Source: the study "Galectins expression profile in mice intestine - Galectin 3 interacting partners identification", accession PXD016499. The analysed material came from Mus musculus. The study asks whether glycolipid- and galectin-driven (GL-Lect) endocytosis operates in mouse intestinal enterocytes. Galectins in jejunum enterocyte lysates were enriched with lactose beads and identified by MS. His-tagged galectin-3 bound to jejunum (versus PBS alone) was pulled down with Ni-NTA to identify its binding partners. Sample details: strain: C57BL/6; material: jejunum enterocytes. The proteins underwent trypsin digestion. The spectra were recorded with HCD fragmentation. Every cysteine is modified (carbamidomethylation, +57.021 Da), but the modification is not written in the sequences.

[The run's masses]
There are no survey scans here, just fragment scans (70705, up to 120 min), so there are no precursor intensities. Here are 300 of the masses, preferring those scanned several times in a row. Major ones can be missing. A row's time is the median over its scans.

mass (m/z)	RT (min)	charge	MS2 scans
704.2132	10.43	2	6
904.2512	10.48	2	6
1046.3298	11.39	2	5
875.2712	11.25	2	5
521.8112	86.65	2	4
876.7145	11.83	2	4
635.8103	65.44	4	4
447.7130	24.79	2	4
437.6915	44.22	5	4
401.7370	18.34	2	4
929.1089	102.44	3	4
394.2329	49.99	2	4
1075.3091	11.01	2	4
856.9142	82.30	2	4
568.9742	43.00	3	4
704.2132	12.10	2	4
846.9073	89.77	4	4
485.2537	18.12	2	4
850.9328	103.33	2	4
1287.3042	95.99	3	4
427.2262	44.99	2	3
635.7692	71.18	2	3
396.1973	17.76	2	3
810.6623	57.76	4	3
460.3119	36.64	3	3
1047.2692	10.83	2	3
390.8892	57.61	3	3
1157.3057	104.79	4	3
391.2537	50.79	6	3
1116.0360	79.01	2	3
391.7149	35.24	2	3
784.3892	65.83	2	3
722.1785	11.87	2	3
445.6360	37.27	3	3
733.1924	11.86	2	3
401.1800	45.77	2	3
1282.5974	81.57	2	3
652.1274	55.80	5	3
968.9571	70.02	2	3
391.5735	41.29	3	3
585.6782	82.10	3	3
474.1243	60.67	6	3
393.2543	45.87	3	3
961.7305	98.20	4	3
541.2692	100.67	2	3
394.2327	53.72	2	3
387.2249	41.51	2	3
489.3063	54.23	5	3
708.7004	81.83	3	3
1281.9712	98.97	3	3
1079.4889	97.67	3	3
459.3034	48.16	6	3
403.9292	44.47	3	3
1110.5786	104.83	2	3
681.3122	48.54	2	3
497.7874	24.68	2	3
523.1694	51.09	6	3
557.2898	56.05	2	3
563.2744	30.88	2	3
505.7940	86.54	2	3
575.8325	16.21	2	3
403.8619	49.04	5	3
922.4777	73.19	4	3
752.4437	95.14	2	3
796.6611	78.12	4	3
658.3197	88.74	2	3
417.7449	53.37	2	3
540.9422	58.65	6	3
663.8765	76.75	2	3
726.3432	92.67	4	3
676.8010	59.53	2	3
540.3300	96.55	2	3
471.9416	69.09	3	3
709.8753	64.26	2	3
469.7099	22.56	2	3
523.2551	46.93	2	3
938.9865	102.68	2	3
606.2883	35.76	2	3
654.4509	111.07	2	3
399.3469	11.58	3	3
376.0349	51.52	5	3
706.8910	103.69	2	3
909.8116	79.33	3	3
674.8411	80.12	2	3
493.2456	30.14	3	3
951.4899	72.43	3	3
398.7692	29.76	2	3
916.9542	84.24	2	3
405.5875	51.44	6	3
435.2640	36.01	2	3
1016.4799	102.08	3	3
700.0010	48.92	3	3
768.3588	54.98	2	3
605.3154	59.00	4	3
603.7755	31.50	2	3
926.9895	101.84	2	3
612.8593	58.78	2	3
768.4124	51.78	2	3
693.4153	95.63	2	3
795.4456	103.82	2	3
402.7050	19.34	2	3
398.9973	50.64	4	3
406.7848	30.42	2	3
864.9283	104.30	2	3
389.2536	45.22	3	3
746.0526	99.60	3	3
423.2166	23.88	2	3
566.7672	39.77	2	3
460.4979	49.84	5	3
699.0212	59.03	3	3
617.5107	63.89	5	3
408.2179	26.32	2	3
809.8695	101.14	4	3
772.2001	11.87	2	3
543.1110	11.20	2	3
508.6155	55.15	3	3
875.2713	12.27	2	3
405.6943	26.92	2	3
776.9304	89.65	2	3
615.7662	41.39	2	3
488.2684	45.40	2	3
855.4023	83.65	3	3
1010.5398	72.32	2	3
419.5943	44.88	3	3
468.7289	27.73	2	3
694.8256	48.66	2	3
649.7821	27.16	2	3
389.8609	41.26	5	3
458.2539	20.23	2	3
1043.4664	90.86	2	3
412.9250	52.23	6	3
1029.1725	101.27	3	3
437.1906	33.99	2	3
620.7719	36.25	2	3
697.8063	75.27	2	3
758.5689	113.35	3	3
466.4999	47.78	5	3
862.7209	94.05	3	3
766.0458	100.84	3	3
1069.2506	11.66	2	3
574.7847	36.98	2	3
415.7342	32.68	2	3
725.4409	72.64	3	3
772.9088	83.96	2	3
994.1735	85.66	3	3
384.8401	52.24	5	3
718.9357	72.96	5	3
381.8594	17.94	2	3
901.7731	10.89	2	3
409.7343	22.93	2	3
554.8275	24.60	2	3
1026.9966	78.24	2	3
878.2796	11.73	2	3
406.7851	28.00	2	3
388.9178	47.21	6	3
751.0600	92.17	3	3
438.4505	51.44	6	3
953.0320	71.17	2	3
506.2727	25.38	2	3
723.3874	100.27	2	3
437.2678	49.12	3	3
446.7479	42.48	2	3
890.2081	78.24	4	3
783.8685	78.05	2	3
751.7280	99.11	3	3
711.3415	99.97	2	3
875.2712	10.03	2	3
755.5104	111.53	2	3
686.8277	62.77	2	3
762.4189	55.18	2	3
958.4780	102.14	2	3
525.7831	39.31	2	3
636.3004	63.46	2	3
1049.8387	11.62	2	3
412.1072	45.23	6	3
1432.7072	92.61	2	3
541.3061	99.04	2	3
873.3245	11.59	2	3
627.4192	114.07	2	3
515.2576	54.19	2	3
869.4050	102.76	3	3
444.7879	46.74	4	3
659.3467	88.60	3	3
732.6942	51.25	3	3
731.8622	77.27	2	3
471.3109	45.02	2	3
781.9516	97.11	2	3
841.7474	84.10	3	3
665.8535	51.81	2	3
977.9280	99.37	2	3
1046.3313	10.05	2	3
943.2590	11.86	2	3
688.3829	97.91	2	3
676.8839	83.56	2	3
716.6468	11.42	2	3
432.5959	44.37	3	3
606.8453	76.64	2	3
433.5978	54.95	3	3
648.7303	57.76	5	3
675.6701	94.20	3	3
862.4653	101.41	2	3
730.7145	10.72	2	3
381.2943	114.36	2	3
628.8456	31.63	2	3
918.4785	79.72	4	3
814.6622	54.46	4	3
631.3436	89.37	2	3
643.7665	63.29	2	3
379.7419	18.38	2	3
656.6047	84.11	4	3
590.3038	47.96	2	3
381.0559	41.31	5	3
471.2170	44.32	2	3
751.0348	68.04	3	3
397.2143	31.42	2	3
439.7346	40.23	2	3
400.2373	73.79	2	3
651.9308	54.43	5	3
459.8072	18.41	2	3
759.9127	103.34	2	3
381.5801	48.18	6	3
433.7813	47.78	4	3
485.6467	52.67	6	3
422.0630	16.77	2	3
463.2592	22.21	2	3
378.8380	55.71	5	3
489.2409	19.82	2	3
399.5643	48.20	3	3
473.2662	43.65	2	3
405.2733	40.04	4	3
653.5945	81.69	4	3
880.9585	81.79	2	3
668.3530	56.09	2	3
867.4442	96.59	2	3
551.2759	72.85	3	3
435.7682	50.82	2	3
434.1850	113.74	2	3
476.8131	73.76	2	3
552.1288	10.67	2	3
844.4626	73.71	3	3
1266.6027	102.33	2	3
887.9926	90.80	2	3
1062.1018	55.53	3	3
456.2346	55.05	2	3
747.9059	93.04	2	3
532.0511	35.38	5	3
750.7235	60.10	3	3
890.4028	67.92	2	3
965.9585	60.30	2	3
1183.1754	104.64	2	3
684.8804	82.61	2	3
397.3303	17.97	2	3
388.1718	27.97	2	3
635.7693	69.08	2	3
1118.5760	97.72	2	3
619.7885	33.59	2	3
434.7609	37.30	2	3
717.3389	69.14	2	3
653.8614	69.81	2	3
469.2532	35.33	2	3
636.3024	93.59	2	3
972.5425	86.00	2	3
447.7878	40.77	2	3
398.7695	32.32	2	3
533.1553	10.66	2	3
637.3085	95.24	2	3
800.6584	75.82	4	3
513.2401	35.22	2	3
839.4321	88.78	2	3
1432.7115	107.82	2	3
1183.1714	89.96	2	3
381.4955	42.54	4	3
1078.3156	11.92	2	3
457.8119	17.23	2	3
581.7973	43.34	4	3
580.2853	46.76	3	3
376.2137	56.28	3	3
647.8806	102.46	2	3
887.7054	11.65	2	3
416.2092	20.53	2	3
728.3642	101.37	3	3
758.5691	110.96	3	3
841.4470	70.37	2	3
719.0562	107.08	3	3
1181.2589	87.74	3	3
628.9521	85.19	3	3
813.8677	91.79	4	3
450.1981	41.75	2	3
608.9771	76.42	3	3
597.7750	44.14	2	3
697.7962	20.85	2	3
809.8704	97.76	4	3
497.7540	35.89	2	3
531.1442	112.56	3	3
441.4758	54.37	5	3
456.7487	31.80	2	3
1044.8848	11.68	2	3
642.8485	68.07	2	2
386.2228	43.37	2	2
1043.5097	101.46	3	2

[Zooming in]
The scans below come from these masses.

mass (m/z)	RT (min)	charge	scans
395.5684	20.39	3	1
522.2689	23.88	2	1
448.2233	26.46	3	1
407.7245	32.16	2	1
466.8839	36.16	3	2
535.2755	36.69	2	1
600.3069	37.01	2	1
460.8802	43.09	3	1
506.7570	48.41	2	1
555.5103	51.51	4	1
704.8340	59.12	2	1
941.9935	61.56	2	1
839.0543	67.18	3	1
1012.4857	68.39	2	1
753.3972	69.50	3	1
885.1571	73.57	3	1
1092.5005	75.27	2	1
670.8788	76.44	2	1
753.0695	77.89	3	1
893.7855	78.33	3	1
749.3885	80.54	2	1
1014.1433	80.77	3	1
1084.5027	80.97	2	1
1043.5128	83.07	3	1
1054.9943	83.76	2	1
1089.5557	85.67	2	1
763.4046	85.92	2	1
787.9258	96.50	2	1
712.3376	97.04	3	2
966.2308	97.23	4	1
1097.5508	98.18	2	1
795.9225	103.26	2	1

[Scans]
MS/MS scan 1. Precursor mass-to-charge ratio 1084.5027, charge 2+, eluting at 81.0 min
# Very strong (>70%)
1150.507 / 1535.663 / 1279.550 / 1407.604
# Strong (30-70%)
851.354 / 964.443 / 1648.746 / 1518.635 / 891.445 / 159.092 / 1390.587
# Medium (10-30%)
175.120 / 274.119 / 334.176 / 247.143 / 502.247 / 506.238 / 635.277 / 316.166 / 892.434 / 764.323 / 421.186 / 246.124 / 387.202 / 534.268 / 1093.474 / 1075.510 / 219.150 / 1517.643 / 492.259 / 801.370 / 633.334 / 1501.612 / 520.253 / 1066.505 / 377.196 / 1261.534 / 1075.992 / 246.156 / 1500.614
Candidate sequences:
  VFSWLQQEGELSEEEMAR, secure, 99%
What each peak is:
| m/z | ion |
|---|---|
| 1150.507 | y(10) |
| 1535.663 | y(13) |
| 1279.550 | y(11) |
| 1407.604 | y(12) |
| 851.354 | y(7) |
| 964.443 | y(8) |
| 1648.746 | y(14) |
| 1518.635 | y(13)-NH3 |
| 159.092 | W immonium |
| 1390.587 | y(12)-NH3 |
| 175.120 | y(1) |
| 274.119 | internal SW |
| 334.176 | b(3) |
| 247.143 | b(2) |
| 502.247 | b(4)-H2O |
| 506.238 | y(4) |
| 635.277 | y(5) |
| 316.166 | b(3)-H2O |
| 764.323 | y(6) |
| 421.186 | internal FSW |
| 246.124 | internal SW-CO |
| 387.202 | internal SWL |
| 534.268 | internal FSWL |
| 1093.474 | y(9) |
| 1075.510 | b(9) |
| 219.150 | a(2) |
| 1517.643 | y(13)-H2O |
| 492.259 | a(4) |
| 633.334 | b(5) |
| 520.253 | b(4) |
| 377.196 | y(3) |
| 1261.534 | y(11)-H2O |
| 1075.992 | prec-NH3++ |
| 246.156 | y(2) |

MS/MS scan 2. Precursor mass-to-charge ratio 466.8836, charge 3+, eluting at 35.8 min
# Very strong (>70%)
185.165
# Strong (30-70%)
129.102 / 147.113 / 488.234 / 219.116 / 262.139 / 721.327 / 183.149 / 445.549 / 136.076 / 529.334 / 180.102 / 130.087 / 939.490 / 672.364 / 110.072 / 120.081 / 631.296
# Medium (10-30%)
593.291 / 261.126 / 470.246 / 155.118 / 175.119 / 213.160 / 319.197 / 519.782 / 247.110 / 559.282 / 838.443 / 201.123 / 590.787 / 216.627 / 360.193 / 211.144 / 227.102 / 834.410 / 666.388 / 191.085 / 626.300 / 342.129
Candidate sequences:
  M[Oxidation]AFRYPEPEDK, secure, 99%
What each peak is:
| m/z | ion |
|---|---|
| 129.102 | y(1)-H2O |
| 147.113 | y(1) |
| 488.234 | y(4) |
| 262.139 | y(2) |
| 445.549 | prec-CH4SO+++ |
| 136.076 | Y immonium |
| 130.087 | y(1)-NH3 |
| 120.081 | F immonium |
| 590.787 | y(9)++ |
| 191.085 | a(2) |
| 626.300 | y(10)++ |
| 342.129 | internal PED |
Likely interfering peptide: VIM[Oxidation]VTGDHPITAK (3+, m/z 466.59): b(2) 213.160, y(3) 319.197, b(3) 360.193, y(5) 529.334, y(6) 666.388, y(8) 838.443, y(9) 939.490

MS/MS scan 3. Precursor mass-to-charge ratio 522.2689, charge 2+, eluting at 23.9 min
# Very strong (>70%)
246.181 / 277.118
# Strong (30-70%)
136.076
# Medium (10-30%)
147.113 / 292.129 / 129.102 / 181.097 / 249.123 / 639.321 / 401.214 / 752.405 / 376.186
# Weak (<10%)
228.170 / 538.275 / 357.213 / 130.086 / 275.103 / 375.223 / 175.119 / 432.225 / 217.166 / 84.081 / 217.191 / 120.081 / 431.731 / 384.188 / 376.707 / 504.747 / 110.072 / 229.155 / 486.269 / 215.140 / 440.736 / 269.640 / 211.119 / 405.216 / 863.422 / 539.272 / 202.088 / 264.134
Candidate sequences:
  YQITHPER, secure, 99%
What each peak is:
| m/z | ion |
|---|---|
| 136.076 | Y immonium |
| 292.129 | b(2) |
| 639.321 | y(5) |
| 401.214 | y(3) |
| 752.405 | y(6) |
| 538.275 | y(4) |
| 275.103 | b(2)-NH3 |
| 175.119 | y(1) |
| 432.225 | y(7)-NH3++ |
| 431.731 | y(7)-H2O++ |
| 384.188 | y(3)-NH3 |
| 376.707 | y(6)++ |
| 110.072 | H immonium |
| 440.736 | y(7)++ |
| 269.640 | y(4)++ |
| 405.216 | b(3) |
| 264.134 | a(2) |

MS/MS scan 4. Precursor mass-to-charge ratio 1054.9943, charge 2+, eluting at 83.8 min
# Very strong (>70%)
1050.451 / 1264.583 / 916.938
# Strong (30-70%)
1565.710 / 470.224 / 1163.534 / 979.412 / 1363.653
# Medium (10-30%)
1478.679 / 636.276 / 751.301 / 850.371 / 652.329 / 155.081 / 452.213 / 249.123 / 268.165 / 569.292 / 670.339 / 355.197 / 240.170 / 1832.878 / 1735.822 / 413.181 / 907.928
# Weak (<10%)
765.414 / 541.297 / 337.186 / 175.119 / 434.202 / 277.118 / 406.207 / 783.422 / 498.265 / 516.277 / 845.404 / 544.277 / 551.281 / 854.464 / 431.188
Candidate sequences:
  EFPGLSDVTIAEVDCTAER, secure, 99%
What each peak is:
| m/z | ion |
|---|---|
| 1050.451 | y(9) |
| 1264.583 | y(11) |
| 916.938 | y(17)++ |
| 1565.710 | y(14) |
| 470.224 | internal PGLSD |
| 1163.534 | y(10) |
| 979.412 | y(8) |
| 1363.653 | y(12) |
| 1478.679 | y(13) |
| 636.276 | y(5) |
| 751.301 | y(6) |
| 850.371 | y(7) |
| 155.081 | internal PG |
| 249.123 | a(2) |
| 268.165 | internal PGL |
| 569.292 | internal PGLSDV |
| 355.197 | internal PGLS |
| 1832.878 | y(17) |
| 1735.822 | y(16) |
| 413.181 | b(4)-H2O |
| 907.928 | y(17)-H2O++ |
| 175.119 | y(1) |
| 277.118 | b(2) |
| 516.277 | a(5) |
| 845.404 | b(8) |
| 544.277 | b(5) |
| 431.188 | b(4) |

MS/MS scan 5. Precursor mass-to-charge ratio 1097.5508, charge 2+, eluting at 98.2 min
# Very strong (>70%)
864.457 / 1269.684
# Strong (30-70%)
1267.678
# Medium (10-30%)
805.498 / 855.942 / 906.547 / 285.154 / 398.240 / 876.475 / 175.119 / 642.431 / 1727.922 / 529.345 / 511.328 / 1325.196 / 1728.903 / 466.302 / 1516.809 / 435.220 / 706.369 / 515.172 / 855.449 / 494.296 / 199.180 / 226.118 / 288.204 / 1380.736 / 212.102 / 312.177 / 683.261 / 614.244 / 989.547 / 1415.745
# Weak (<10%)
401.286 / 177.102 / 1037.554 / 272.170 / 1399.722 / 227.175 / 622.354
Candidate sequences:
  GFFDPNTH[Oxidation]ENLTYLQLLR, favoured, 70%
What each peak is:
| m/z | ion |
|---|---|
| 864.457 | y(14)++ |
| 805.498 | y(6) |
| 855.942 | y(14)-NH3++ |
| 906.547 | y(7) |
| 175.119 | y(1) |
| 642.431 | y(5) |
| 1727.922 | y(14) |
| 529.345 | y(4) |
| 1516.809 | y(12) |
| 855.449 | y(14)-H2O++ |
| 199.180 | internal LL-CO |
| 288.204 | y(2) |
| 212.102 | internal PN |
| 1415.745 | y(11) |
| 401.286 | y(3) |
| 177.102 | a(2) |
| 227.175 | internal LL |

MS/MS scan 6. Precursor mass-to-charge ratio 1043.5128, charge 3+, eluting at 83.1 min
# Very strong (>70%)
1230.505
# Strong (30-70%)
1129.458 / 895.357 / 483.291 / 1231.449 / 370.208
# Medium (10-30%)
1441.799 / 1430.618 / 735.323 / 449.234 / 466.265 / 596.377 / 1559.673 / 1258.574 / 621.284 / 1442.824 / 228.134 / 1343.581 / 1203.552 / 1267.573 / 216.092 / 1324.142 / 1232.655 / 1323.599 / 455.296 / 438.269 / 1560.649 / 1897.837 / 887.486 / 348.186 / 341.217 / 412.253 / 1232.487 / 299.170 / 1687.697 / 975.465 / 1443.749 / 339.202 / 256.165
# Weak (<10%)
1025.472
Candidate sequences:
  AAINLIQYTKDPIQESLTSFCNGDTNSK, secure, 99%
What each peak is:
| m/z | ion |
|---|---|
| 1230.505 | y(11) |
| 1129.458 | y(10) |
| 895.357 | y(8) |
| 483.291 | b(5) |
| 370.208 | b(4) |
| 1441.799 | b(13) |
| 1430.618 | y(13) |
| 735.323 | y(7) |
| 449.234 | y(4) |
| 466.265 | b(5)-NH3 |
| 596.377 | b(6) |
| 1559.673 | y(14) |
| 1258.574 | y(22)-NH3++ |
| 621.284 | y(6) |
| 228.134 | internal IN |
| 1343.581 | y(12) |
| 1323.599 | y(23)++ |
| 455.296 | a(5) |
| 1897.837 | y(17) |
| 887.486 | b(8) |
| 348.186 | y(3) |
| 341.217 | internal INL |
| 412.253 | internal AINL |
| 299.170 | internal AIN |
| 1687.697 | y(15) |
| 339.202 | internal PIQ |
| 256.165 | b(3) |

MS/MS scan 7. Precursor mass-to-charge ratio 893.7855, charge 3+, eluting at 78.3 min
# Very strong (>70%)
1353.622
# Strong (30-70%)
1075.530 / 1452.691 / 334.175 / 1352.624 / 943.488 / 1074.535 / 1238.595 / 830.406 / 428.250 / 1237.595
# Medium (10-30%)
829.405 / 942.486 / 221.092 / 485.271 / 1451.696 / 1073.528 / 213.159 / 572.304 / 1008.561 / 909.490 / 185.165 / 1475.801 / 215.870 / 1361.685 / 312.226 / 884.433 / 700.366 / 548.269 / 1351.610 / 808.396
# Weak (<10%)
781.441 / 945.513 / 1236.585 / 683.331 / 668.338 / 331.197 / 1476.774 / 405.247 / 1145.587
Candidate sequences:
  EKPEEESFVEPAWLVQLQHVER, uncertain, 60%
What each peak is:
| m/z | ion |
|---|---|
| 1008.561 | y(8) |
| 909.490 | y(7) |
| 1475.801 | y(12) |
| 781.441 | y(6) |
| 668.338 | y(5) |

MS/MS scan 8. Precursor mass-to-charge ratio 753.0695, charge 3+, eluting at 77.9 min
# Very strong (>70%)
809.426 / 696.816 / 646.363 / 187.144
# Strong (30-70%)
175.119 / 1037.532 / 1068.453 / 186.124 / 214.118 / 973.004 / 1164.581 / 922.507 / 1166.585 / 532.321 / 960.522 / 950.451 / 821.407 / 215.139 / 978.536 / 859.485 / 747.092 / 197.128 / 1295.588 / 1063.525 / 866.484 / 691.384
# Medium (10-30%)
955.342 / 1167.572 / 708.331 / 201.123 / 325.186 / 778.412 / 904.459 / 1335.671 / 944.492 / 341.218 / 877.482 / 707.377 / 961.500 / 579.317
Candidate sequences:
  NVVHQLSVTLEDLYNGATRK, secure, 99%
What each peak is:
| m/z | ion |
|---|---|
| 809.426 | y(7) |
| 646.363 | y(6) |
| 1037.532 | y(9) |
| 186.124 | a(2) |
| 214.118 | b(2) |
| 973.004 | y(17)++ |
| 922.507 | y(8) |
| 1166.585 | y(10) |
| 532.321 | y(5) |
| 960.522 | b(9)-H2O |
| 978.536 | b(9) |
| 859.485 | b(8)-H2O |
| 691.384 | b(6) |
| 201.123 | internal LS |
| 778.412 | b(7) |
| 1335.671 | b(12) |
| 877.482 | b(8) |
| 961.500 | b(9)-NH3 |
Likely interfering peptide: TLQTLEIDLDSMK (2+, m/z 753.89): b(2) 215.139, y(7) 821.407, y(8) 950.451, y(9) 1063.525, y(10) 1164.581

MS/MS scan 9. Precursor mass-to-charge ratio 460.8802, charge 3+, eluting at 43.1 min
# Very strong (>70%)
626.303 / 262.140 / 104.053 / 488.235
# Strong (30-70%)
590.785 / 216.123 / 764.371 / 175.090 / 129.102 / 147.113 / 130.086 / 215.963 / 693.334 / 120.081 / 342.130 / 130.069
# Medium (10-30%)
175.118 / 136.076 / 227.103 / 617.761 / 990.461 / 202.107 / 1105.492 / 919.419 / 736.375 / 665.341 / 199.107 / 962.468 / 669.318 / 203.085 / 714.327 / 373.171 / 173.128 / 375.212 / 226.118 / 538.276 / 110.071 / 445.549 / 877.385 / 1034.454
Candidate sequences: no reliable match

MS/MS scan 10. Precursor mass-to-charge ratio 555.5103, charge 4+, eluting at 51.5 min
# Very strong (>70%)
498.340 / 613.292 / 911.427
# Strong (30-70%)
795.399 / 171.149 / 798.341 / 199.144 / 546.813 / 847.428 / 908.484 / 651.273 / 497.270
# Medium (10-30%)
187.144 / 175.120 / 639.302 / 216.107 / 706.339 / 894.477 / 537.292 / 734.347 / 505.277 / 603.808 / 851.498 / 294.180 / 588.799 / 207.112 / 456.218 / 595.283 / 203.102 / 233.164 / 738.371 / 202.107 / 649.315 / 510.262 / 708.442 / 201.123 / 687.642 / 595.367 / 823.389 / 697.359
Candidate sequences:
  ASFNH[Oxidation]FDKDHGGALGPEEFK, outside chance, 15%
  ASFNHFDKDH[Oxidation]GGALGPEEFK, outside chance, 15%
Same sequence; the site is what is uncertain.
What each peak is under the best match:
| m/z | ion |
|---|---|
| 706.339 | y(6) |
| 294.180 | y(2) |
| 649.315 | y(5) |
| 687.642 | y(18)+++ |

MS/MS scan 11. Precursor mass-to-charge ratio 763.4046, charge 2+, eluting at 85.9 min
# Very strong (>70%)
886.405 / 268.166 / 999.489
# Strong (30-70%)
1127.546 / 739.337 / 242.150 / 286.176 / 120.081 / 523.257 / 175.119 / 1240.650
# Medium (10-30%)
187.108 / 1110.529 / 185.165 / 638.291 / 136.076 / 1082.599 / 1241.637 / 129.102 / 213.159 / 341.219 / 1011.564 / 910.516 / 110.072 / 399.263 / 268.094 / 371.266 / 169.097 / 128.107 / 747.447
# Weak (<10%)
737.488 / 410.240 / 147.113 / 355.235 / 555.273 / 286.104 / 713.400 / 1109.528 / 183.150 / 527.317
Candidate sequences:
  VSVIQLFTDANYR, secure, 99%
What each peak is:
| m/z | ion |
|---|---|
| 886.405 | y(7) |
| 268.166 | b(3)-H2O |
| 999.489 | y(8) |
| 1127.546 | y(9) |
| 739.337 | y(6) |
| 242.150 | internal IQ |
| 286.176 | b(3) |
| 120.081 | F immonium |
| 523.257 | y(4) |
| 175.119 | y(1) |
| 187.108 | b(2) |
| 1110.529 | y(9)-NH3 |
| 185.165 | internal VI-CO |
| 638.291 | y(5) |
| 136.076 | Y immonium |
| 213.159 | internal VI |
| 341.219 | internal VIQ |
| 399.263 | b(4) |
| 371.266 | a(4) |
| 169.097 | b(2)-H2O |
| 355.235 | internal IQL |
| 555.273 | y(9)-H2O++ |
| 1109.528 | y(9)-H2O |
| 527.317 | b(5) |

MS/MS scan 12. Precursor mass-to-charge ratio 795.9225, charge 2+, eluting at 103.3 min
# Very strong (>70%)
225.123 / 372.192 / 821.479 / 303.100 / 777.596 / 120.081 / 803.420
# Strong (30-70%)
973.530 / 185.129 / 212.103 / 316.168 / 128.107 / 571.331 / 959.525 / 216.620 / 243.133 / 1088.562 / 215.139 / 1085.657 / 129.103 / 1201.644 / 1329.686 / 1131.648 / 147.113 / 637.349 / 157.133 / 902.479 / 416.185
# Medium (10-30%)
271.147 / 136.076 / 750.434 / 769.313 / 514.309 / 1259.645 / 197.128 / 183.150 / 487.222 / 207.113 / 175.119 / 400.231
Candidate sequences:
  [Acetyl]-ISFLENNLEQLTK, outside chance, 35%
What each peak is:
| m/z | ion |
|---|---|
| 225.123 | b(2)-H2O |
| 372.192 | b(3)-H2O |
| 120.081 | F immonium |
| 128.107 | a(1) |
| 959.525 | y(8) |
| 243.133 | b(2) |
| 1088.562 | y(9) |
| 215.139 | a(2) |
| 129.103 | y(1)-H2O |
| 1201.644 | y(10) |
| 147.113 | y(1) |

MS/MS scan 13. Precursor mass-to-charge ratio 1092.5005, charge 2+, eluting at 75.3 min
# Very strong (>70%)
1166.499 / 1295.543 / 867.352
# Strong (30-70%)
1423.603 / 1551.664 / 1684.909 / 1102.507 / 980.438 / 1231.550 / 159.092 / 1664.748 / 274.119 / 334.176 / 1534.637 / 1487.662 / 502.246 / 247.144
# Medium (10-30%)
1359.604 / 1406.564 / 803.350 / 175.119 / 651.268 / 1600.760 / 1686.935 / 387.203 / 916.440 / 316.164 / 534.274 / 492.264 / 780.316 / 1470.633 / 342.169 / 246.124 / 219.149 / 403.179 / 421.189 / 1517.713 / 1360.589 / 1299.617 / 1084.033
Against scan 1, the neutral mass is about 16.00 Da heavier. Recurring here: that scan's b(2), b(3) and y(1). Shifted by that mass: that scan's y(6) to 780.316, y(7) to 867.352, y(8) to 980.438, y(10) to 1166.499, y(11) to 1295.543.
Candidate sequences:
  VFSWLQQEGELSEEEM[Oxidation]AR, secure, 99%
What each peak is:
| m/z | ion |
|---|---|
| 1166.499 | y(10) |
| 1295.543 | y(11) |
| 867.352 | y(7) |
| 1423.603 | y(12) |
| 1551.664 | y(13) |
| 1102.507 | y(10)-CH4SO |
| 980.438 | y(8) |
| 1231.550 | y(11)-CH4SO |
| 159.092 | W immonium |
| 1664.748 | y(14) |
| 274.119 | internal SW |
| 334.176 | b(3) |
| 1534.637 | y(13)-NH3 |
| 1487.662 | y(13)-CH4SO |
| 502.246 | b(4)-H2O |
| 247.144 | b(2) |
| 1359.604 | y(12)-CH4SO |
| 1406.564 | y(12)-NH3 |
| 803.350 | y(7)-CH4SO |
| 175.119 | y(1) |
| 387.203 | internal SWL |
| 916.440 | y(8)-CH4SO |
| 316.164 | b(3)-H2O |
| 534.274 | internal FSWL |
| 780.316 | y(6) |
| 246.124 | internal SW-CO |
| 219.149 | a(2) |
| 403.179 | internal FSW-H2O |
| 421.189 | internal FSW |

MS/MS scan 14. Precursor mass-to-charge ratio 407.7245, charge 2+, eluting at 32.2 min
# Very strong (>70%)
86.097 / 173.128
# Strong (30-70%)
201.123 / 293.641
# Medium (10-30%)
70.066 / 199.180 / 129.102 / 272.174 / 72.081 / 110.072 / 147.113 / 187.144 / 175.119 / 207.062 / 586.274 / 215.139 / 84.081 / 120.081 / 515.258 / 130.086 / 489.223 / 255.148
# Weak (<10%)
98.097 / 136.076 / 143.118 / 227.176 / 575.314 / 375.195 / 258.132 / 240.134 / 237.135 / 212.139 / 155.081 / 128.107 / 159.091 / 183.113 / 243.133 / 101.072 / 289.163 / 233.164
Candidate sequences: unknown

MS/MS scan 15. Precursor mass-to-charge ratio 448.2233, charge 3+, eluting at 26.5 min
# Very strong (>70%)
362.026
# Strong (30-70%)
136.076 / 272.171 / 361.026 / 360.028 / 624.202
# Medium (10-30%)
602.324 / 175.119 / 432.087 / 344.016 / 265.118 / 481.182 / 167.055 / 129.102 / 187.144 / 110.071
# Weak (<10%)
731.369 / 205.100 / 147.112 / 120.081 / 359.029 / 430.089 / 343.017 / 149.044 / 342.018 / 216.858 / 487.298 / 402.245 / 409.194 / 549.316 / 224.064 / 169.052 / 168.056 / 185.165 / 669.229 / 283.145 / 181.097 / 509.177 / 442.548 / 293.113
Candidate sequences:
  HRDPSSNFNLR, probable, 90%
What each peak is:
| m/z | ion |
|---|---|
| 175.119 | y(1) |
| 110.071 | H immonium |
| 205.100 | b(3)++ |
| 120.081 | F immonium |
| 402.245 | y(3) |
| 409.194 | b(3) |
| 549.316 | y(4) |
| 442.548 | prec-NH3+++ |

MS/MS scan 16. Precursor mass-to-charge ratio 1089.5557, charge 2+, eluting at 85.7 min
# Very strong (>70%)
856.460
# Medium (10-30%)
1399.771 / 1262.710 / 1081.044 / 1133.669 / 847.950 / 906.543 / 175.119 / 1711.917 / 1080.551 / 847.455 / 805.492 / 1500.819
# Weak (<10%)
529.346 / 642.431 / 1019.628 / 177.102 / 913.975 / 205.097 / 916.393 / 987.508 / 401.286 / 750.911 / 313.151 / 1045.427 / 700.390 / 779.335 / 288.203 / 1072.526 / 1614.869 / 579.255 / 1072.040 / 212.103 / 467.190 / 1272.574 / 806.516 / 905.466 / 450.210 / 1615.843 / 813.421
Candidate sequences:
  GFFDPNTHENLTYLQLLR, secure, 99%
What each peak is:
| m/z | ion |
|---|---|
| 856.460 | y(14)++ |
| 1399.771 | y(11) |
| 1262.710 | y(10) |
| 1081.044 | prec-NH3++ |
| 1133.669 | y(9) |
| 847.950 | y(14)-NH3++ |
| 906.543 | y(7) |
| 175.119 | y(1) |
| 1711.917 | y(14) |
| 1080.551 | prec-H2O++ |
| 847.455 | y(14)-H2O++ |
| 805.492 | y(6) |
| 1500.819 | y(12) |
| 529.346 | y(4) |
| 642.431 | y(5) |
| 1019.628 | y(8) |
| 177.102 | a(2) |
| 913.975 | y(15)++ |
| 205.097 | b(2) |
| 916.393 | b(8) |
| 987.508 | y(16)++ |
| 401.286 | y(3) |
| 750.911 | y(12)++ |
| 313.151 | internal PNT |
| 1045.427 | b(9) |
| 700.390 | y(11)++ |
| 779.335 | b(7) |
| 288.203 | y(2) |
| 1614.869 | y(13) |
| 579.255 | internal PNTHE |
| 212.103 | internal PN |
| 467.190 | b(4) |
| 1272.574 | b(11) |
| 905.466 | y(15)-NH3++ |
| 450.210 | internal PNTH |

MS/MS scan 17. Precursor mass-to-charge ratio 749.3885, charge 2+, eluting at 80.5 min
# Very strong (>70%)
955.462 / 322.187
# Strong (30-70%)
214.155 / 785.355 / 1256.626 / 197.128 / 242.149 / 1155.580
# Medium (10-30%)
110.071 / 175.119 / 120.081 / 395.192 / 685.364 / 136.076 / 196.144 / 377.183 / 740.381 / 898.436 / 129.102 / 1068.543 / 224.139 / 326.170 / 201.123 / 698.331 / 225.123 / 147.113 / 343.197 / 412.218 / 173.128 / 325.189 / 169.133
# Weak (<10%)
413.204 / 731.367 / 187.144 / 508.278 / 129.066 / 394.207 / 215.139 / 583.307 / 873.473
Candidate sequences:
  QLTSLGISFNDFR, secure, 99%
What each peak is:
| m/z | ion |
|---|---|
| 955.462 | y(8) |
| 322.187 | y(2) |
| 214.155 | a(2) |
| 785.355 | y(6) |
| 1256.626 | y(11) |
| 197.128 | internal LT-H2O |
| 242.149 | b(2) |
| 1155.580 | y(10) |
| 175.119 | y(1) |
| 120.081 | F immonium |
| 685.364 | y(12)++ |
| 740.381 | prec-H2O++ |
| 898.436 | y(7) |
| 1068.543 | y(9) |
| 224.139 | b(2)-H2O |
| 326.170 | b(3)-NH3 |
| 201.123 | internal SL |
| 698.331 | y(5) |
| 225.123 | b(2)-NH3 |
| 343.197 | b(3) |
| 412.218 | b(4)-H2O |
| 173.128 | internal SL-CO |
| 325.189 | b(3)-H2O |
| 413.204 | b(4)-NH3 |
| 187.144 | internal LT-CO |
| 215.139 | internal LT |
| 583.307 | b(6)-NH3 |

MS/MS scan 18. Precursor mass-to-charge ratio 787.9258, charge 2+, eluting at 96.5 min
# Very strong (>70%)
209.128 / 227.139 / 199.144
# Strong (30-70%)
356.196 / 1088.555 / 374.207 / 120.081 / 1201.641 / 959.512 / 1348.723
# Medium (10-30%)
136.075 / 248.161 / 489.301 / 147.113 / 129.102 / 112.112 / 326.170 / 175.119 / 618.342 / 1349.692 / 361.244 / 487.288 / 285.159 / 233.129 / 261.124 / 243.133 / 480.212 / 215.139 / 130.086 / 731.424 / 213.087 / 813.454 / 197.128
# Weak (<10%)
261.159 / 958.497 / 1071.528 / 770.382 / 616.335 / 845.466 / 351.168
Candidate sequences:
  [Delta:H(2)C(2)]-ISFLENNLEQLTK, probable, 90%
What each peak is:
| m/z | ion |
|---|---|
| 209.128 | b(2)-H2O |
| 227.139 | b(2) |
| 199.144 | a(2) |
| 356.196 | b(3)-H2O |
| 1088.555 | y(9) |
| 374.207 | b(3) |
| 120.081 | F immonium |
| 1201.641 | y(10) |
| 959.512 | y(8) |
| 1348.723 | y(11) |
| 248.161 | y(2) |
| 489.301 | y(4) |
| 147.113 | y(1) |
| 129.102 | y(1)-H2O |
| 112.112 | a(1) |
| 618.342 | y(5) |
| 361.244 | y(3) |
| 487.288 | b(4) |
| 243.133 | internal LE |
| 215.139 | internal LT |
| 130.086 | y(1)-NH3 |
| 731.424 | y(6) |
| 197.128 | internal LT-H2O |
| 261.159 | internal FL |
| 1071.528 | y(9)-NH3 |
| 616.335 | b(5) |
| 845.466 | y(7) |

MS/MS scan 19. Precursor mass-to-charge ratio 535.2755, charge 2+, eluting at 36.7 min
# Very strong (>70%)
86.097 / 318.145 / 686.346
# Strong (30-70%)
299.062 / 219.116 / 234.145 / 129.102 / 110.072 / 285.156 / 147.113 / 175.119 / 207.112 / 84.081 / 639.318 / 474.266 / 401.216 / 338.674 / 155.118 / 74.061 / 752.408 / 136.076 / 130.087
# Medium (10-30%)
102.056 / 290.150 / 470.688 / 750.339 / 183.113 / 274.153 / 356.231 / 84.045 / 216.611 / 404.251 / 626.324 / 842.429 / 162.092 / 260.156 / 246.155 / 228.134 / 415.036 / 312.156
Against scan 3, the neutral mass is about 26.01 Da heavier. Recurring here: that scan's y(1), y(3), y(5) and y(6). Moved by the same mass: scan 3's b(2) to 318.145.
Candidate sequences:
  [Delta:H(2)C(2)]-YQITHPER, probable, 90%
What each peak is:
| m/z | ion |
|---|---|
| 86.097 | L/I immonium |
| 318.145 | b(2) |
| 110.072 | H immonium |
| 175.119 | y(1) |
| 639.318 | y(5) |
| 401.216 | y(3) |
| 74.061 | T immonium |
| 752.408 | y(6) |
| 136.076 | Y immonium |
| 102.056 | E immonium |
| 290.150 | a(2) |
| 84.045 | E-H2O immonium |
| 162.092 | a(1) |

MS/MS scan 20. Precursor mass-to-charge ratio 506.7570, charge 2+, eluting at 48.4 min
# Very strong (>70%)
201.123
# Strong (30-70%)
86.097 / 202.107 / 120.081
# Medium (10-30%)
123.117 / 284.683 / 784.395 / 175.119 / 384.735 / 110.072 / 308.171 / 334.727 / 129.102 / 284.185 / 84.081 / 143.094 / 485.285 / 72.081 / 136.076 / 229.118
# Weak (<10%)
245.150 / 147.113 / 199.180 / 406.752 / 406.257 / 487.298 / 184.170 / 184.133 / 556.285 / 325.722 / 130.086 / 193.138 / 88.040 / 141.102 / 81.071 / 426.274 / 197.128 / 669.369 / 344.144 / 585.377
Candidate sequences:
  DIDIH[Oxidation]EVR, uncertain, 55%
What each peak is:
| m/z | ion |
|---|---|
| 201.123 | a(2) |
| 86.097 | L/I immonium |
| 784.395 | y(6) |
| 175.119 | y(1) |
| 110.072 | H immonium |
| 72.081 | V immonium |
| 229.118 | b(2) |
| 556.285 | y(4) |
| 88.040 | a(1) |
| 669.369 | y(5) |
| 344.144 | b(3) |

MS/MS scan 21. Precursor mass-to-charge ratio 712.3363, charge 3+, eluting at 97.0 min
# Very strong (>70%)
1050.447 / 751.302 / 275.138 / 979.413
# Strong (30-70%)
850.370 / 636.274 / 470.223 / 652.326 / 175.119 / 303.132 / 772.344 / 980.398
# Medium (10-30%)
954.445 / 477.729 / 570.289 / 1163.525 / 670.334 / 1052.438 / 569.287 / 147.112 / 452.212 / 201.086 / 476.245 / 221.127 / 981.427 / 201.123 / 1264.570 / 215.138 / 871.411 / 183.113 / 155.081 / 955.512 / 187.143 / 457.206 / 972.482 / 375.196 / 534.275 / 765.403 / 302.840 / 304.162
Compared with scan 4, this peptide measures about 26.01 Da heavier. Shared peaks include that scan's y(1), y(5), y(6), y(7), y(8), y(9), y(10) and y(11). Shifted by that mass: that scan's b(2) to 303.132, b(4) to 457.206, b(5) to 570.289, b(8) to 871.411.
Candidate sequences:
  [Delta:H(2)C(2)]-EFPGLSDVTIAEVDCTAER, probable, 90%
What each peak is:
| m/z | ion |
|---|---|
| 1050.447 | y(9) |
| 751.302 | y(6) |
| 275.138 | a(2) |
| 979.413 | y(8) |
| 850.370 | y(7) |
| 636.274 | y(5) |
| 470.223 | internal PGLSD |
| 175.119 | y(1) |
| 303.132 | b(2) |
| 772.344 | b(7) |
| 954.445 | b(9)-H2O |
| 570.289 | b(5) |
| 1163.525 | y(10) |
| 569.287 | internal PGLSDV |
| 201.086 | internal AE |
| 476.245 | y(4) |
| 201.123 | internal LS |
| 1264.570 | y(11) |
| 215.138 | internal TI |
| 871.411 | b(8) |
| 183.113 | internal LS-H2O |
| 155.081 | internal PG |
| 187.143 | internal TI-CO |
| 457.206 | b(4) |
| 375.196 | y(3) |
| 304.162 | y(2) |

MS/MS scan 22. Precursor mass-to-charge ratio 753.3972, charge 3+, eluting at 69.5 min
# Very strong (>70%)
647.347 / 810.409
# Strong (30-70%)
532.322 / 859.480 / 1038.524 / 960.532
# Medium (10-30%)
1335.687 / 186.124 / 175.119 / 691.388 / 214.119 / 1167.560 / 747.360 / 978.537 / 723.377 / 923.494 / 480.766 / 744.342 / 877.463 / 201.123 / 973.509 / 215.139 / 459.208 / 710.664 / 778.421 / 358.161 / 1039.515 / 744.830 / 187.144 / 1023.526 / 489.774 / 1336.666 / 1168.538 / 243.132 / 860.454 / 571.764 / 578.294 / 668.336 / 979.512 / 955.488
Against scan 8, the neutral mass is about 0.98 Da heavier. The peaks in common include that scan's b(2), b(6), b(7), b(9), b(12) and y(5). Moved by the same mass: that scan's y(6) to 647.347, y(7) to 810.409, y(8) to 923.494, y(9) to 1038.524, y(10) to 1167.560.
Candidate sequences:
  NVVHQLSVTLEDLYN[Deamidated]GATRK, favoured, 75%
What each peak is:
| m/z | ion |
|---|---|
| 647.347 | y(6) |
| 810.409 | y(7) |
| 532.322 | y(5) |
| 859.480 | b(8)-H2O |
| 1038.524 | y(9) |
| 960.532 | b(9)-H2O |
| 1335.687 | b(12) |
| 186.124 | a(2) |
| 691.388 | b(6) |
| 214.119 | b(2) |
| 1167.560 | y(10) |
| 978.537 | b(9) |
| 923.494 | y(8) |
| 480.766 | b(9)-H2O++ |
| 201.123 | internal LS |
| 973.509 | y(17)++ |
| 215.139 | internal TL |
| 459.208 | internal TLED |
| 778.421 | b(7) |
| 358.161 | internal LED |
| 187.144 | internal TL-CO |
| 489.774 | b(9)++ |
| 243.132 | internal LE |
| 860.454 | b(8)-NH3 |

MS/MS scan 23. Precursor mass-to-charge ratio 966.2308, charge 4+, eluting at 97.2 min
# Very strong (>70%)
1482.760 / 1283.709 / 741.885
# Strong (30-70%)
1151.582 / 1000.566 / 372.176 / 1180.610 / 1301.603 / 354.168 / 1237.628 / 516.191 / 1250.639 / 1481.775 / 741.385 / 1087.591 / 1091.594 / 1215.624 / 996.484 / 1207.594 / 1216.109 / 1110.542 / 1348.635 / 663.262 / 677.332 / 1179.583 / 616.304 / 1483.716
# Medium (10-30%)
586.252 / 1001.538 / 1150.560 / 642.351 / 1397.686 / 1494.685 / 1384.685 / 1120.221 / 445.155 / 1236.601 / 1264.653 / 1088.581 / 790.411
Candidate sequences: unknown

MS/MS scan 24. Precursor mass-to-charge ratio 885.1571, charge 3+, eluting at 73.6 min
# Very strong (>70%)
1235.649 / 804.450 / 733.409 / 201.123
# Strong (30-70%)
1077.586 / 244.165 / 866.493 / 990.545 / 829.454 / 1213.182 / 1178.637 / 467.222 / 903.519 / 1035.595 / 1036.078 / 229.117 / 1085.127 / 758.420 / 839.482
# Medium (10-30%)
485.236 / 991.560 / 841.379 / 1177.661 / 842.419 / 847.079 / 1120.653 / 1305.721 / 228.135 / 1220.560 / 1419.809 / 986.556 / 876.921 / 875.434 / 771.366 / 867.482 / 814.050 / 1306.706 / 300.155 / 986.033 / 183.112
Candidate sequences:
  EVANAVVRPLGQALGTSSVAGSESLLK, secure, 99%
What each peak is:
| m/z | ion |
|---|---|
| 1235.649 | y(13) |
| 804.450 | y(8) |
| 733.409 | y(7) |
| 201.123 | a(2) |
| 1077.586 | y(11) |
| 990.545 | y(10) |
| 1213.182 | y(25)++ |
| 1178.637 | y(12) |
| 467.222 | b(5)-H2O |
| 903.519 | y(9) |
| 1035.595 | y(21)++ |
| 229.117 | b(2) |
| 1085.127 | y(22)++ |
| 839.482 | b(8) |
| 485.236 | b(5) |
| 1177.661 | y(24)++ |
| 1120.653 | y(23)++ |
| 1305.721 | b(13) |
| 228.135 | internal VAG |
| 300.155 | b(3) |
| 986.033 | y(20)++ |

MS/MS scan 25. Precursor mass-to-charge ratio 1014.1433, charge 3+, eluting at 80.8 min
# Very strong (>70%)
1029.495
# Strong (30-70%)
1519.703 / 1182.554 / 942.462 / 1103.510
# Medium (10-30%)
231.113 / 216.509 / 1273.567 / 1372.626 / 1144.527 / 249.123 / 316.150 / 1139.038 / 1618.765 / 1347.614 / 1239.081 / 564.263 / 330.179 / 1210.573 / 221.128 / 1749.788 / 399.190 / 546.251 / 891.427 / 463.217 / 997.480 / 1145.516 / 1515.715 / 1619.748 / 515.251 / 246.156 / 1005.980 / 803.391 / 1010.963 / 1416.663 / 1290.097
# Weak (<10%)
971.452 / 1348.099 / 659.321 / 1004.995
Candidate sequences:
  FTVDTISAGQGDVMVFVEDPEGNKEEAR, secure, 99%
What each peak is:
| m/z | ion |
|---|---|
| 1029.495 | y(9) |
| 1519.703 | y(13) |
| 1182.554 | y(22)++ |
| 1103.510 | y(20)++ |
| 231.113 | b(2)-H2O |
| 1273.567 | y(11) |
| 1372.626 | y(12) |
| 1144.527 | y(10) |
| 249.123 | b(2) |
| 316.150 | internal TVD |
| 1139.038 | y(21)++ |
| 1618.765 | y(14) |
| 1239.081 | y(23)++ |
| 564.263 | b(5) |
| 330.179 | b(3)-H2O |
| 221.128 | a(2) |
| 1749.788 | y(15) |
| 546.251 | b(5)-H2O |
| 463.217 | b(4) |
| 515.251 | y(9)++ |
| 246.156 | y(2) |
| 803.391 | y(7) |
| 1010.963 | y(18)++ |

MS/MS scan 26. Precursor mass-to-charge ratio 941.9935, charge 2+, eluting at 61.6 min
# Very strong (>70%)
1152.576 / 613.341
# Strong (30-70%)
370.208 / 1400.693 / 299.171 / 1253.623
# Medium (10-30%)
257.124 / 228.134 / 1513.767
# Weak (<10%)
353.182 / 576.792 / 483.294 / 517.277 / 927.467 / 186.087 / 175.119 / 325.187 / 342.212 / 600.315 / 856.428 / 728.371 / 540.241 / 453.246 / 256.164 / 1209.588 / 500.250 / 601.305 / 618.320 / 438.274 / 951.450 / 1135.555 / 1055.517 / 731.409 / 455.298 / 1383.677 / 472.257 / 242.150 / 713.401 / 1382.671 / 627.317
Candidate sequences:
  INAAIFTPQAQDPQNVR, secure, 99%
What each peak is:
| m/z | ion |
|---|---|
| 1152.576 | y(10) |
| 613.341 | y(5) |
| 370.208 | b(4) |
| 1400.693 | y(12) |
| 299.171 | b(3) |
| 1253.623 | y(11) |
| 257.124 | internal NAA |
| 228.134 | b(2) |
| 1513.767 | y(13) |
| 353.182 | b(4)-NH3 |
| 576.792 | y(10)++ |
| 483.294 | b(5) |
| 927.467 | y(8) |
| 186.087 | internal NA |
| 175.119 | y(1) |
| 342.212 | a(4) |
| 856.428 | y(7) |
| 728.371 | y(6) |
| 540.241 | internal PQAQD |
| 256.164 | internal AAI |
| 1135.555 | y(10)-NH3 |
| 1055.517 | y(9) |
| 731.409 | b(7) |
| 455.298 | a(5) |
| 1383.677 | y(12)-NH3 |
| 713.401 | b(7)-H2O |
| 1382.671 | y(12)-H2O |
| 627.317 | y(11)++ |

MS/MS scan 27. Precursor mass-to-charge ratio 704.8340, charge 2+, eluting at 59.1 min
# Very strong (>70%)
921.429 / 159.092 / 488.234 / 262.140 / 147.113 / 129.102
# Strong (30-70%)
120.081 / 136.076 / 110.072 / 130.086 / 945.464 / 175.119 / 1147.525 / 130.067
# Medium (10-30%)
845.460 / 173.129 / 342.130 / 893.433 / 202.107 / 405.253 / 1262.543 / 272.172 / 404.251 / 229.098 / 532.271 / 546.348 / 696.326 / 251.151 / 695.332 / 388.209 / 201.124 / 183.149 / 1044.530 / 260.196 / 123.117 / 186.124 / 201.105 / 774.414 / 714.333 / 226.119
Relative to scan 2, this peptide measures about 10.02 Da heavier. Shared peaks include that scan's y(1), y(2) and y(4).
Candidate sequences:
  [Delta:H(2)C(2)]-MAFRYPEPEDK, favoured, 80%
What each peak is:
| m/z | ion |
|---|---|
| 921.429 | b(7) |
| 488.234 | y(4) |
| 262.140 | y(2) |
| 147.113 | y(1) |
| 129.102 | y(1)-H2O |
| 120.081 | F immonium |
| 136.076 | Y immonium |
| 130.086 | y(1)-NH3 |
| 1147.525 | b(9) |
| 130.067 | a(1) |
| 342.130 | internal PED |
| 893.433 | a(7) |
| 1262.543 | b(10) |
| 229.098 | b(2) |
| 532.271 | b(4) |
| 695.332 | b(5) |
| 201.105 | a(2) |
| 714.333 | y(6) |

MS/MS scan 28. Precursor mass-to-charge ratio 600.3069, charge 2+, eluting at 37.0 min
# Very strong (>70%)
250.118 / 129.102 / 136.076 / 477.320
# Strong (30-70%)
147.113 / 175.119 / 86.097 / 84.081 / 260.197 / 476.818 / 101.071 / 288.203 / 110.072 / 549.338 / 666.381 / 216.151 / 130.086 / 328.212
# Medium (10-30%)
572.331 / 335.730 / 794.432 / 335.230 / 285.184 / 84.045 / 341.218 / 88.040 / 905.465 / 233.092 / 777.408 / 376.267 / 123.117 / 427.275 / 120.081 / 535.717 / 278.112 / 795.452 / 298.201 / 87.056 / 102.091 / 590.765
Candidate sequences:
  NYQQGSYVIK, secure, 99%
What each peak is:
| m/z | ion |
|---|---|
| 250.118 | a(2) |
| 129.102 | y(1)-H2O |
| 136.076 | Y immonium |
| 147.113 | y(1) |
| 86.097 | L/I immonium |
| 84.081 | K-NH3 immonium |
| 260.197 | y(2) |
| 101.071 | Q immonium |
| 666.381 | y(6) |
| 130.086 | y(1)-NH3 |
| 794.432 | y(7) |
| 84.045 | Q-NH3 immonium |
| 905.465 | y(8)-NH3 |
| 777.408 | y(7)-NH3 |
| 278.112 | b(2) |
| 87.056 | a(1) |

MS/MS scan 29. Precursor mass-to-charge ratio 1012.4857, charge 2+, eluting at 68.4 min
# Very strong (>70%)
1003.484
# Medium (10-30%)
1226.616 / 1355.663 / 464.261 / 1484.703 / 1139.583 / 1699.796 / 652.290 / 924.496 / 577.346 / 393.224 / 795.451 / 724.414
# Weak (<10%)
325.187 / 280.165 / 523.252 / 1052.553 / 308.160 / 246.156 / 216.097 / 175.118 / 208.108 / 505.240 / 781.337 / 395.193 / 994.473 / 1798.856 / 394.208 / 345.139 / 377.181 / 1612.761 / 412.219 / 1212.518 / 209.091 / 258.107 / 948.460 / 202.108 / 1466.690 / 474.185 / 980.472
Candidate sequences:
  QPVSQEESSQEAFIAFAR, secure, 99%
What each peak is:
| m/z | ion |
|---|---|
| 1003.484 | prec-H2O++ |
| 1226.616 | y(11) |
| 1355.663 | y(12) |
| 464.261 | y(4) |
| 1484.703 | y(13) |
| 1139.583 | y(10) |
| 1699.796 | y(15) |
| 652.290 | b(6)-NH3 |
| 924.496 | y(8) |
| 577.346 | y(5) |
| 393.224 | y(3) |
| 795.451 | y(7) |
| 724.414 | y(6) |
| 325.187 | b(3) |
| 523.252 | b(5)-NH3 |
| 1052.553 | y(9) |
| 308.160 | b(3)-NH3 |
| 246.156 | y(2) |
| 216.097 | internal SQ |
| 175.118 | y(1) |
| 208.108 | b(2)-H2O |
| 781.337 | b(7)-NH3 |
| 395.193 | b(4)-NH3 |
| 1798.856 | y(16) |
| 394.208 | b(4)-H2O |
| 345.139 | internal SQE |
| 1612.761 | y(14) |
| 412.219 | b(4) |
| 209.091 | b(2)-NH3 |
| 258.107 | internal QE |
| 948.460 | y(17)++ |
| 1466.690 | y(13)-H2O |
| 474.185 | internal SQEE |

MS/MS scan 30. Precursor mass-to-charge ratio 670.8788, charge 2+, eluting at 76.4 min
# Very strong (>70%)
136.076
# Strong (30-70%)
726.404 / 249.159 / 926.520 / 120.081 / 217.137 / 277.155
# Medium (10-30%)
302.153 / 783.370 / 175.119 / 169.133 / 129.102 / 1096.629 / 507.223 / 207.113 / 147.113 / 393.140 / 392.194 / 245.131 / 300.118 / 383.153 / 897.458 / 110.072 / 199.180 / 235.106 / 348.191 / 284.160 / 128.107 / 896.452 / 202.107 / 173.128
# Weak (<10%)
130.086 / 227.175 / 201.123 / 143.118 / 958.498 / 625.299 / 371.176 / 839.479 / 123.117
Candidate sequences:
  IMGISLPLFHGR, secure, 99%
What each peak is:
| m/z | ion |
|---|---|
| 726.404 | y(6) |
| 926.520 | y(8) |
| 120.081 | F immonium |
| 217.137 | a(2) |
| 302.153 | b(3) |
| 175.119 | y(1) |
| 1096.629 | y(10) |
| 245.131 | b(2) |
| 110.072 | H immonium |
Likely interfering peptide: LYAYEPSDTALLYDNMK (3+, m/z 669.65): y(1) 147.113, b(2) 277.155, b(3) 348.191, y(3) 392.194, y(4) 507.223, y(6) 783.370, y(7) 896.452

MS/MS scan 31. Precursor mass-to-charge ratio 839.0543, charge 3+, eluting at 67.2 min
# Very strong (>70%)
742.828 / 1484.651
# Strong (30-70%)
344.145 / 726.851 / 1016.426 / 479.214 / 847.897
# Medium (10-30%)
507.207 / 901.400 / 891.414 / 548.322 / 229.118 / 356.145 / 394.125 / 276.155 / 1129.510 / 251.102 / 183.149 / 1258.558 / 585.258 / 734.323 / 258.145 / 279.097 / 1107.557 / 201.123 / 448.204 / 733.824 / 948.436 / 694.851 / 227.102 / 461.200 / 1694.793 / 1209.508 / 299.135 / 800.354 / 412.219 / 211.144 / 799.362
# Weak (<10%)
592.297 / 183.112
Candidate sequences:
  LDDYLNSPLPEEIDTNTHGDEK, secure, 99%
What each peak is:
| m/z | ion |
|---|---|
| 742.828 | y(13)++ |
| 1484.651 | y(13) |
| 344.145 | b(3) |
| 1016.426 | y(9) |
| 479.214 | a(4) |
| 847.897 | y(15)++ |
| 507.207 | b(4) |
| 901.400 | y(8) |
| 891.414 | y(16)++ |
| 229.118 | b(2) |
| 356.145 | internal PEE |
| 394.125 | internal DDY |
| 276.155 | y(2) |
| 1129.510 | y(10) |
| 251.102 | internal DY-CO |
| 183.149 | internal PL-CO |
| 1258.558 | y(11) |
| 585.258 | y(5) |
| 734.323 | y(13)-H2O++ isotope |
| 258.145 | y(2)-H2O |
| 279.097 | internal DY |
| 201.123 | a(2) |
| 448.204 | y(4) |
| 733.824 | y(13)-H2O++ |
| 948.436 | y(17)++ |
| 227.102 | internal PE |
| 1694.793 | y(15) |
| 299.135 | internal NSP |
| 800.354 | y(7) |
| 412.219 | internal LNSP |
| 211.144 | internal PL |
| 799.362 | y(14)++ |

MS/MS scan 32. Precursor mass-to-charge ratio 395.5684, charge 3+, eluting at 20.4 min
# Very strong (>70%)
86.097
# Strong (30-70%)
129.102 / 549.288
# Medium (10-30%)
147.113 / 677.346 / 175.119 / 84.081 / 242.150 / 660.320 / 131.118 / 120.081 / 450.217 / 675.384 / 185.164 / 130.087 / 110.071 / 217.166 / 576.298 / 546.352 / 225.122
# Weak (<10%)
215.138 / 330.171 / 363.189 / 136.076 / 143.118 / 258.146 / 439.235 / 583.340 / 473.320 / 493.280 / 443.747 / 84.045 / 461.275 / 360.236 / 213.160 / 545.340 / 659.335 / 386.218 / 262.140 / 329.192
Candidate sequences:
  AKVFEHIGKR, secure, 99%
What each peak is:
| m/z | ion |
|---|---|
| 86.097 | L/I immonium |
| 175.119 | y(1) |
| 84.081 | K-NH3 immonium |
| 120.081 | F immonium |
| 110.071 | H immonium |
| 473.320 | y(4) |
| 493.280 | y(8)++ |
| 443.747 | y(7)++ |
| 84.045 | E-H2O immonium |
| 360.236 | y(3) |
| 329.192 | y(8)+++ |

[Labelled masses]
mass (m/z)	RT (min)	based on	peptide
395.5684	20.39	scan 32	AKVFEHIGKR
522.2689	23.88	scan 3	YQITHPER
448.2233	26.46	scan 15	HRDPSSNFNLR
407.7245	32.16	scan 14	unassigned
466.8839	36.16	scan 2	M[Oxidation]AFRYPEPEDK
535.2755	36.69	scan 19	[Delta:H(2)C(2)]-YQITHPER
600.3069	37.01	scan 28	NYQQGSYVIK
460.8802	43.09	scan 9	unassigned
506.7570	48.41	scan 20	DIDIH[Oxidation]EVR (uncertain)
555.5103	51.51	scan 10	ASFNH[Oxidation]FDKDHGGALGPEEFK (only a guess)
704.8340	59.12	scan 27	[Delta:H(2)C(2)]-MAFRYPEPEDK (uncertain)
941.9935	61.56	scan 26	INAAIFTPQAQDPQNVR
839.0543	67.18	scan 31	LDDYLNSPLPEEIDTNTHGDEK
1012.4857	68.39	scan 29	QPVSQEESSQEAFIAFAR
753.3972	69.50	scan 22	NVVHQLSVTLEDLYN[Deamidated]GATRK (uncertain)
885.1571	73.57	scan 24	EVANAVVRPLGQALGTSSVAGSESLLK
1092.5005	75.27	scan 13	VFSWLQQEGELSEEEM[Oxidation]AR
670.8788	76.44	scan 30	IMGISLPLFHGR
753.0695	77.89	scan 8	NVVHQLSVTLEDLYNGATRK
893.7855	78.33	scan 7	EKPEEESFVEPAWLVQLQHVER (uncertain)
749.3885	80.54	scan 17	QLTSLGISFNDFR
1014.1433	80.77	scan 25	FTVDTISAGQGDVMVFVEDPEGNKEEAR
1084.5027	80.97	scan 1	VFSWLQQEGELSEEEMAR
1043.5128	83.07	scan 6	AAINLIQYTKDPIQESLTSFCNGDTNSK
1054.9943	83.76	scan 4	EFPGLSDVTIAEVDCTAER
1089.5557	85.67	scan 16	GFFDPNTHENLTYLQLLR
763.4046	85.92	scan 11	VSVIQLFTDANYR
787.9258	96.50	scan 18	[Delta:H(2)C(2)]-ISFLENNLEQLTK
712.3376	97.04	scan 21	[Delta:H(2)C(2)]-EFPGLSDVTIAEVDCTAER
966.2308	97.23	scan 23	unassigned
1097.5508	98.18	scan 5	GFFDPNTH[Oxidation]ENLTYLQLLR (uncertain)
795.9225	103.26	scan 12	[Acetyl]-ISFLENNLEQLTK (only a guess)